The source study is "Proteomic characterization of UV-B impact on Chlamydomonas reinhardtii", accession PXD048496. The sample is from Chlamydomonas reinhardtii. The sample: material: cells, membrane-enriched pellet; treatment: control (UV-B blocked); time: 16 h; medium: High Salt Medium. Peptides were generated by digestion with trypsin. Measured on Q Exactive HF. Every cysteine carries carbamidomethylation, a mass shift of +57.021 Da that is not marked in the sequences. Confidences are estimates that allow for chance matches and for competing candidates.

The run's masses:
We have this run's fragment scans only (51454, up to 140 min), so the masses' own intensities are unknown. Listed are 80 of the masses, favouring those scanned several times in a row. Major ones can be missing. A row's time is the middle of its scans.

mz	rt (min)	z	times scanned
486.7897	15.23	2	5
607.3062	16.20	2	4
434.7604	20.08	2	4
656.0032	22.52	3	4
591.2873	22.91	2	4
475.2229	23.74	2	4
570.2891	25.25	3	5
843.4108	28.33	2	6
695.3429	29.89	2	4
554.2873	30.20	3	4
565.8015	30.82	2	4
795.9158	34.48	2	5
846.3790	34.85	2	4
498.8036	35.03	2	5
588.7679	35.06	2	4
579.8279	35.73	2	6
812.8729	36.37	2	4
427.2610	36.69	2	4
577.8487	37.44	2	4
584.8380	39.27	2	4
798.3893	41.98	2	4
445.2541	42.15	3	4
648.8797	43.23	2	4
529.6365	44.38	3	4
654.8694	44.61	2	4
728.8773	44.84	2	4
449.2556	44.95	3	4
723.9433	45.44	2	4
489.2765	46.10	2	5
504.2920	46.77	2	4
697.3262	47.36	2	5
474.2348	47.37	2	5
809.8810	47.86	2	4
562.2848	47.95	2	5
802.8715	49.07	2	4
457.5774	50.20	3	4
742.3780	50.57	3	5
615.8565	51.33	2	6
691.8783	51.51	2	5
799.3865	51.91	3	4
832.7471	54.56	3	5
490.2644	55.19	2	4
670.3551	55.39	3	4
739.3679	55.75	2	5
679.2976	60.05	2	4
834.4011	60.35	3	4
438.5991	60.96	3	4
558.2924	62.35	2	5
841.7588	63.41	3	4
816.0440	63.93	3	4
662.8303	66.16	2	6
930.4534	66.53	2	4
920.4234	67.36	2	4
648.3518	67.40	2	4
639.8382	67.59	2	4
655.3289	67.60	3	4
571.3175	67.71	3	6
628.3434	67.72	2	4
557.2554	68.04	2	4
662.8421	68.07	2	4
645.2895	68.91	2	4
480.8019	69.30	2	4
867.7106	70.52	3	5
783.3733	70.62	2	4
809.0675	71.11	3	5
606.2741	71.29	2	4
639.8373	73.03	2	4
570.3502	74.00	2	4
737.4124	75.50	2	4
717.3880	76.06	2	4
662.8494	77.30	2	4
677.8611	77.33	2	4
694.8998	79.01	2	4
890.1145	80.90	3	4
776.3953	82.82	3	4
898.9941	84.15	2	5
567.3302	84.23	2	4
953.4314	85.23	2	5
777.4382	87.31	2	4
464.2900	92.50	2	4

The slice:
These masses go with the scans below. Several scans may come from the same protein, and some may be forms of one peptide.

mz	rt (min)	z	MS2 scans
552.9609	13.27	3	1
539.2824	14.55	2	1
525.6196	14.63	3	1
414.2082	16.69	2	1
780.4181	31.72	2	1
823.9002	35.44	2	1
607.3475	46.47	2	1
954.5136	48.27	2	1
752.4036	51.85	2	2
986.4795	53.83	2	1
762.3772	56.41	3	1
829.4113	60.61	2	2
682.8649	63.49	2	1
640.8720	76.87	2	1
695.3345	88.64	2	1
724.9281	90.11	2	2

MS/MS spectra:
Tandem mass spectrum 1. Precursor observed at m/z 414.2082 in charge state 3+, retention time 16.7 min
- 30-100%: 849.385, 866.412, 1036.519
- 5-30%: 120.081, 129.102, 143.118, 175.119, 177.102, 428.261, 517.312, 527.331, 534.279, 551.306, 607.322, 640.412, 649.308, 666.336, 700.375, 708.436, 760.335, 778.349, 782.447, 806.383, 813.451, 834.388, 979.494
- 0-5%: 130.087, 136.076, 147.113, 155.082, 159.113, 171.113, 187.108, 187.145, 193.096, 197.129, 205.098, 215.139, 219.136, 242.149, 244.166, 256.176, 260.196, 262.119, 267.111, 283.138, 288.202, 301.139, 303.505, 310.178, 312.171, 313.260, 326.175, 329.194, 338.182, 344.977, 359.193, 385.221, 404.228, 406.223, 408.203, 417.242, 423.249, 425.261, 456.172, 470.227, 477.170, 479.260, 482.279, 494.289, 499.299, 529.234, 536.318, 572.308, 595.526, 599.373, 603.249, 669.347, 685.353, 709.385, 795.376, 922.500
Possible peptides:
- GFGIAEDGRYR (near certain)
Fragment annotation: 120.081 [Imm-F], 136.076 [Imm-Y], 143.118 [int(GI-CO)], 171.113 [int(GI)], 175.119 [y1+], 177.102 [a2+], 205.098 [b2+], 242.149 [int(GIA)], 262.119 [b3+], 338.182 [y2+], 408.203 [precursor-H2O+++], 494.289 [y3+], 534.279 [y4-NH3+], 551.306 [y4+], 649.308 [y5-NH3+], 666.336 [y5+], 778.349 [y6-NH3+], 795.376 [y6+], 849.385 [y7-NH3+], 866.412 [y7+], 979.494 [y8+], 1036.519 [y9+]

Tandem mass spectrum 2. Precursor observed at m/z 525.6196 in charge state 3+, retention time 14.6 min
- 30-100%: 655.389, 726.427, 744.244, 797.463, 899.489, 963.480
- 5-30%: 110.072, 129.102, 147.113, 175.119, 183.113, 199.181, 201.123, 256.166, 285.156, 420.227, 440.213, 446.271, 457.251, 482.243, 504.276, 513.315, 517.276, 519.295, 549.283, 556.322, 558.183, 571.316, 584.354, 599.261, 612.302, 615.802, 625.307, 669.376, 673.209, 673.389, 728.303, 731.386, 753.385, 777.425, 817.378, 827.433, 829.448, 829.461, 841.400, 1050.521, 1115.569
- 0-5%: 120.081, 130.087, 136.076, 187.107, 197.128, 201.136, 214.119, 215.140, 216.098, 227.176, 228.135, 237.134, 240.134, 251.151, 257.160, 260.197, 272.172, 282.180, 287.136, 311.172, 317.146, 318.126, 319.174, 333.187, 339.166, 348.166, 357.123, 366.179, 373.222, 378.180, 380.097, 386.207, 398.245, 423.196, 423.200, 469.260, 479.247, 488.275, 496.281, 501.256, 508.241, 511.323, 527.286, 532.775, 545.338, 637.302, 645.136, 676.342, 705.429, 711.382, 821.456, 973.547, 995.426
Possible peptides:
- ILVANTPM(+15.99)DTDKIK (very likely)
Fragment annotation: 129.102 [y1-H2O+], 130.087 [y1-NH3+], 147.113 [y1+], 199.181 [a2+], 227.176 [b2+], 260.197 [y2+], 482.243 [y8++], 511.323 [b5+], 625.307 [y11++], 731.386 [y13++], 899.489 [y8-CH4SO+], 963.480 [y8+]

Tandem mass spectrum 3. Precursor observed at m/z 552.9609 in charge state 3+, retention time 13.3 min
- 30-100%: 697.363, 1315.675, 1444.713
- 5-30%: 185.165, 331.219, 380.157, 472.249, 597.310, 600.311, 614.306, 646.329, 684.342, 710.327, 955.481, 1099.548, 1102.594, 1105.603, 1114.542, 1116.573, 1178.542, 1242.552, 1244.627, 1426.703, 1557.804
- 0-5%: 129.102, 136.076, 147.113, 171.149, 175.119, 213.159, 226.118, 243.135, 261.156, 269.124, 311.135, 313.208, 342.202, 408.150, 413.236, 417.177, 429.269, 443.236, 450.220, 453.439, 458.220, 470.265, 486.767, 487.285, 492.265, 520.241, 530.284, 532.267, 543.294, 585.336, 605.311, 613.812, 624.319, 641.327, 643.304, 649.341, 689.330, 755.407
Possible peptides:
- VLEAQGSSALSPADRR (near certain)
Fragment annotation: 175.119 [y1+], 185.165 [a2+], 213.159 [b2+], 243.135 [int(LE)], 313.208 [y2-H2O+], 331.219 [y2+], 342.202 [b3+], 413.236 [b4+], 486.767 [y9++], 530.284 [y10++], 597.310 [y5-NH3+], 613.812 [y12-H2O++], 614.306 [y12-NH3++], 649.341 [y13-H2O++], 684.342 [y6-NH3+], 955.481 [y9-NH3+], 1099.548 [y11-NH3+], 1116.573 [y11+], 1244.627 [y12+], 1315.675 [y13+], 1426.703 [y14-H2O+], 1444.713 [y14+], 1557.804 [y15+]

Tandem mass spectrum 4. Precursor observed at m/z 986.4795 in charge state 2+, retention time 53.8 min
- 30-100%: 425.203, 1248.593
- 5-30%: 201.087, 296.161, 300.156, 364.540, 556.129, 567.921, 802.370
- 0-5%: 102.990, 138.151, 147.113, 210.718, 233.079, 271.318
Possible peptides:
- (-17.03)-QLAEVEADLNAKEESQSK (toss-up)
Fragment annotation: 147.113 [y1+], 201.087 [int(AE)], 296.161 [b3+], 300.156 [int(AEV)], 425.203 [b4+], 1248.593 [y11+]

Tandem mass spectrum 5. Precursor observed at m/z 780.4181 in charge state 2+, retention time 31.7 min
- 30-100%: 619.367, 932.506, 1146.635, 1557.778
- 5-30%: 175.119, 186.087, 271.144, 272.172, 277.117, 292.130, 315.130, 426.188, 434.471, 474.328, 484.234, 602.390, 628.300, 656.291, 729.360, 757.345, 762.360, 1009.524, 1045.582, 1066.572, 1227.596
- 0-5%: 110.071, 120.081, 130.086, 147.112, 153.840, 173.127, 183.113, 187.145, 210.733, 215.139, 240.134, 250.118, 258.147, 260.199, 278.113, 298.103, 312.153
Possible peptides:
- GQEVTITNDGATILK (near certain)
Fragment annotation: 130.086 [y1-NH3+], 147.112 [y1+], 186.087 [b2+], 187.145 [int(TI-CO)], 215.139 [int(TI)], 260.199 [y2+], 298.103 [b3-NH3+], 315.130 [b3+], 474.328 [y4+], 602.390 [y6+], 932.506 [y9+], 1045.582 [y10+], 1146.635 [y11+]

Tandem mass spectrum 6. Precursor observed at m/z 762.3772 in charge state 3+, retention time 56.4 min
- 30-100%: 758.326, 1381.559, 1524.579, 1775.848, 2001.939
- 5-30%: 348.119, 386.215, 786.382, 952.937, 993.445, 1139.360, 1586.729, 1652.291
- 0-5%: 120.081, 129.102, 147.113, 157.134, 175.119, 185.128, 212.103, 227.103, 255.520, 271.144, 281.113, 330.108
Possible peptides:
- IAVPEGFSYELYNRNDIER (very likely)
Fragment annotation: 120.081 [Imm-F], 157.134 [a2+], 175.119 [y1+], 185.128 [b2+], 227.103 [int(PE)], 786.382 [y12++], 952.937 [y15++], 1775.848 [y14+], 2001.939 [y16+]

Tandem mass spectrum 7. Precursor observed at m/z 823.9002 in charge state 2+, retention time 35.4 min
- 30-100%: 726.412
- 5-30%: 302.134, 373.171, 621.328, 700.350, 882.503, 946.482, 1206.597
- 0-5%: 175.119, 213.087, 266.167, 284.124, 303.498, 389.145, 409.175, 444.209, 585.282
Possible peptides:
- (+42.01)-STAAAQEPEVLVDM(+15.99)K (very likely)
Fragment annotation: 213.087 [b2-H2O+], 284.124 [b3-H2O+], 302.134 [b3+], 373.171 [b4+], 409.175 [y3+], 444.209 [b5+], 621.328 [y5+], 946.482 [y8+]

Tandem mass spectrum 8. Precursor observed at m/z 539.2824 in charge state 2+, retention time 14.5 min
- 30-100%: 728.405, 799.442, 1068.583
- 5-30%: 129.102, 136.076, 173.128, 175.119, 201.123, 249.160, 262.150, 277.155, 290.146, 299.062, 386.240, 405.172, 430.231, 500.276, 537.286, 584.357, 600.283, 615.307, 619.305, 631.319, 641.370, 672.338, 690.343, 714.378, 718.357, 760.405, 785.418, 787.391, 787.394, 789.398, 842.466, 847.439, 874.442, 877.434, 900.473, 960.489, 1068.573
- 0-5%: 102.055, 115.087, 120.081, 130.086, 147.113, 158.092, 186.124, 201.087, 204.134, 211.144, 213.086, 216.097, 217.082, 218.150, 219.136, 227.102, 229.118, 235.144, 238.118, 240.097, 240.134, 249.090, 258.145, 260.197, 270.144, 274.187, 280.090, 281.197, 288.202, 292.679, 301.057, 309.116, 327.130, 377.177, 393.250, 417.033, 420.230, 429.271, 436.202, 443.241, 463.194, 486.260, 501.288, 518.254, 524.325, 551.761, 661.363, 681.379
Possible peptides:
- SIYVDNPAAK (near certain)
Fragment annotation: 129.102 [y1-H2O+], 130.086 [y1-NH3+], 136.076 [Imm-Y], 147.113 [y1+], 173.128 [a2+], 201.123 [b2+], 218.150 [y2+], 386.240 [y4+], 500.276 [y5+], 615.307 [y6+], 714.378 [y7+], 877.434 [y8+]

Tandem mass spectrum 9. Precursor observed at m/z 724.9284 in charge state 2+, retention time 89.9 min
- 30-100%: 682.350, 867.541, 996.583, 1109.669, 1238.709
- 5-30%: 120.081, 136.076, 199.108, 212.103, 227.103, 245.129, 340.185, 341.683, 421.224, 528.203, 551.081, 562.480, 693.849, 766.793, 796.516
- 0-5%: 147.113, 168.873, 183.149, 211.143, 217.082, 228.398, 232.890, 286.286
Possible peptides:
- IPELEAALVALGPR (very likely)
Fragment annotation: 183.149 [a2+], 199.108 [int(PE-CO)], 211.143 [b2+], 227.103 [int(PE)], 340.185 [b3+], 867.541 [y9+], 996.583 [y10+], 1109.669 [y11+], 1238.709 [y12+]

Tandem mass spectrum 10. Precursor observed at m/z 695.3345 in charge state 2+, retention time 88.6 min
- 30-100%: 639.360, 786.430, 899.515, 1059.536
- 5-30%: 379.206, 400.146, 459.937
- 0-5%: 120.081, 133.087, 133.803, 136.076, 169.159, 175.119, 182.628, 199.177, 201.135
Possible peptides:
- DSQCIFLFGFR (near certain)
Fragment annotation: 120.081 [Imm-F], 175.119 [y1+], 379.206 [y3+], 639.360 [y5+], 786.430 [y6+], 899.515 [y7+], 1059.536 [y8+]

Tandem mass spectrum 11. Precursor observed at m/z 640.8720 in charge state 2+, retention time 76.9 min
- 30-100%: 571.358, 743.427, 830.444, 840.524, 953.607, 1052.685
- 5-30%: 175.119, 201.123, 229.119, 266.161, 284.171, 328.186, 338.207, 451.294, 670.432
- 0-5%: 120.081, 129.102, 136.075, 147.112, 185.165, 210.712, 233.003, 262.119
Possible peptides:
- (-17.03)-QLLLSAQFLHK (near certain)
Fragment annotation: 120.081 [Imm-F], 129.102 [y1-H2O+], 147.112 [y1+], 266.161 [y2-H2O+], 284.171 [y2+], 328.186 [y5-NH3++], 338.207 [b3+], 451.294 [b4+], 743.427 [y6+], 830.444 [y7+]

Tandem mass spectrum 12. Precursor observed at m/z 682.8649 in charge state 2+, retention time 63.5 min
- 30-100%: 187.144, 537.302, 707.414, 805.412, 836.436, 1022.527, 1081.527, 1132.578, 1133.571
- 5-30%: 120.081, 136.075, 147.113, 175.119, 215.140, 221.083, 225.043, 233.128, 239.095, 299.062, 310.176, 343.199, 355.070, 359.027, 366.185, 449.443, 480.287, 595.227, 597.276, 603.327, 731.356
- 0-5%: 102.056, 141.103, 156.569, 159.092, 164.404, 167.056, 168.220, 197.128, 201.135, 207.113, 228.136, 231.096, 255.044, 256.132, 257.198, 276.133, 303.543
Possible peptides:
- TIQWEGLGGLYK (near certain)
Fragment annotation: 102.056 [Imm-E], 136.075 [Imm-Y], 147.113 [y1+], 159.092 [Imm-W], 187.144 [a2+], 197.128 [b2-H2O+], 215.140 [b2+], 228.136 [int(GLG)], 310.176 [y2+], 343.199 [b3+], 480.287 [y4+], 537.302 [y5+], 707.414 [y7+], 836.436 [y8+], 1022.527 [y9+], 1132.578 [y10-H2O+], 1133.571 [y10-NH3+]

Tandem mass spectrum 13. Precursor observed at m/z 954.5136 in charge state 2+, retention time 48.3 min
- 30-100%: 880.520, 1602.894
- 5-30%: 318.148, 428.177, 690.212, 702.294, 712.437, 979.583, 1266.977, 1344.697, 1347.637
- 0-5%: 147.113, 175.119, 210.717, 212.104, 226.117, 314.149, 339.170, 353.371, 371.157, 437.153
Possible peptides:
- (+42.01)-SASTGQQVQVPAPNAGLLK (very likely)
Fragment annotation: 147.113 [y1+], 212.104 [int(PN)], 371.157 [b4-H2O+], 428.177 [b5-H2O+], 702.294 [b7+], 712.437 [y7+], 880.520 [y9+], 979.583 [y10+], 1602.894 [y16-H2O+]

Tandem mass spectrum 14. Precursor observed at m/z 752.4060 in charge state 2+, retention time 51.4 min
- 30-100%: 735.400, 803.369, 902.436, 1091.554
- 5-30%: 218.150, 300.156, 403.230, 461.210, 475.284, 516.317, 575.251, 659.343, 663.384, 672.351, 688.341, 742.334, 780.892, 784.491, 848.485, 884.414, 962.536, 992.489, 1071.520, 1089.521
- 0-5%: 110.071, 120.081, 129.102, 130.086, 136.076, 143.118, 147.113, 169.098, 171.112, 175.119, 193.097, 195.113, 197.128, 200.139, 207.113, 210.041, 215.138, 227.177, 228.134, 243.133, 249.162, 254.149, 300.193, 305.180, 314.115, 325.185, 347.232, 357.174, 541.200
Possible peptides:
- VAELENLPYGLSAK (near certain)
Fragment annotation: 129.102 [y1-H2O+], 130.086 [y1-NH3+], 136.076 [Imm-Y], 143.118 [a2+], 147.113 [y1+], 171.112 [b2+], 200.139 [y2-H2O+], 218.150 [y2+], 300.156 [b3+], 305.180 [y3+], 325.185 [int(NLP)], 357.174 [int(LEN)], 475.284 [y5+], 735.400 [y7+], 848.485 [y8+], 962.536 [y9+], 1091.554 [y10+]

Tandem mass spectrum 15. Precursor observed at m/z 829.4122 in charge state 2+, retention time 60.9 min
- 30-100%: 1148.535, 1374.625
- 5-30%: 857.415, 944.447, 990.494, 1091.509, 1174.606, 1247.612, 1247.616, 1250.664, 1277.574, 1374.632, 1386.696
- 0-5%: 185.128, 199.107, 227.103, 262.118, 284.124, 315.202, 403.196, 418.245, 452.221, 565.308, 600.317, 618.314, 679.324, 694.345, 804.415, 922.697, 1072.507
Compared with scan 6, this peptide measures about 627.30 Da lighter. Shared peaks include that scan's b2+. Shifted by that mass: that scan's y14+ to 1148.535 (y9+ here), y16+ to 1374.632 (y11+ here).
Possible peptides:
- IAVPEGFSYELYNR (near certain)
Fragment annotation: 185.128 [b2+], 199.107 [int(PE-CO)], 227.103 [int(PE)], 284.124 [int(PEG)], 452.221 [y3+], 565.308 [y4+], 694.345 [y5+], 857.415 [y6+], 944.447 [y7+], 1091.509 [y8+], 1148.535 [y9+], 1277.574 [y10+], 1374.632 [y11+]

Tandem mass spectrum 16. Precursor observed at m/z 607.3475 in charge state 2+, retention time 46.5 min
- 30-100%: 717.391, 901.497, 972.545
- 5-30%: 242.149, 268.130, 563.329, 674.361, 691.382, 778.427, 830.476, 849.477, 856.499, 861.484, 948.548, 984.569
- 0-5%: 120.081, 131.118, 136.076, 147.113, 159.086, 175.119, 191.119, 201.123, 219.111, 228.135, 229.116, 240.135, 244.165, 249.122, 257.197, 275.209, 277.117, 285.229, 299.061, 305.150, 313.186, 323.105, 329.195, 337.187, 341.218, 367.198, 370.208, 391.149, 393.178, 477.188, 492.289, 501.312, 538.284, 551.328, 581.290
Possible peptides:
- LQAALSEVLGGR (near certain)
Fragment annotation: 175.119 [y1+], 201.123 [int(LS)], 228.135 [int(LGG)], 229.116 [int(EV)], 242.149 [b2+], 313.186 [b3+], 367.198 [b4-NH3+], 501.312 [y5+], 717.391 [y7+], 830.476 [y8+], 901.497 [y9+], 972.545 [y10+]

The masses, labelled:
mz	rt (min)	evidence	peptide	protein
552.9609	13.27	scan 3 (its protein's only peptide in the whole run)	VLEAQGSSALSPADRR	Uncharacterized protein (A8HR93) (rests on one peptide)
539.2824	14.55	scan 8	SIYVDNPAAK	CCT-beta (A0A2K3DG23)
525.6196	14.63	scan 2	ILVANTPM(+15.99)DTDKIK	CCT-beta (A0A2K3DG23)
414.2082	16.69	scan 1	GFGIAEDGRYR	Pyruvate dehydrogenase E1 component subunit alpha (A0A2K3E272)
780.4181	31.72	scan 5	GQEVTITNDGATILK	CCT-beta (A0A2K3DG23)
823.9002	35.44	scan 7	(+42.01)-STAAAQEPEVLVDM(+15.99)K	3-hydroxyisobutyryl-CoA hydrolase (A8J8Y6)
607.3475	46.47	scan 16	LQAALSEVLGGR	Uncharacterized protein (A0A2K3DAF7)
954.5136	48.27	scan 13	(+42.01)-SASTGQQVQVPAPNAGLLK	Mitochondrial carrier protein (A0A2K3DQJ3)
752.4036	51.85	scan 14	VAELENLPYGLSAK	Protein-serine/threonine kinase (A8I520)
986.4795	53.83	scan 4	(-17.03)-QLAEVEADLNAKEESQSK (uncertain)	Uncharacterized protein (A0A2K3DAF7), if the peptide is right
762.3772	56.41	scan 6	IAVPEGFSYELYNRNDIER	EZY11
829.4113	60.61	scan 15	IAVPEGFSYELYNR	EZY11
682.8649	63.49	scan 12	TIQWEGLGGLYK	Mitochondrial carrier protein (A0A2K3DQJ3)
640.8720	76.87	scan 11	(-17.03)-QLLLSAQFLHK	Protein-serine/threonine kinase (A8I520)
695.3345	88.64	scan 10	DSQCIFLFGFR	40S ribosomal protein S24 (A8I0I1)
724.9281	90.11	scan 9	IPELEAALVALGPR	3-hydroxyisobutyryl-CoA hydrolase (A8J8Y6)

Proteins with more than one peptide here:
- Scans 2, 5 and 8: 3 peptides of CCT-beta (CHLRE_09g416750v5, A0A2K3DG23). These scans cover residues 54-78 and 233-246 of its 526 residues.
- Scans 6 and 15: 2 peptides of UDP-arabinopyranose mutase (EZY11, A2PZC2). These scans cover residues 46-64 of its 344 residues.
- Scans 7 and 9: 2 peptides of 3-hydroxyisobutyryl-CoA hydrolase (CHLRE_06g278215v5, A8J8Y6). These scans cover residues 2-16 and 211-224 of its 421 residues.
- Scans 11 and 14: 2 peptides of Protein-serine/threonine kinase (CHLRE_05g241750v5, A8I520). These scans cover residues 77-87 and 97-110 of its 401 residues.
- Scans 12 and 13: 2 peptides of Mitochondrial carrier protein (CHLRE_06g295400v5, A0A2K3DQJ3). These scans cover residues 2-20 and 69-80 of its 318 residues.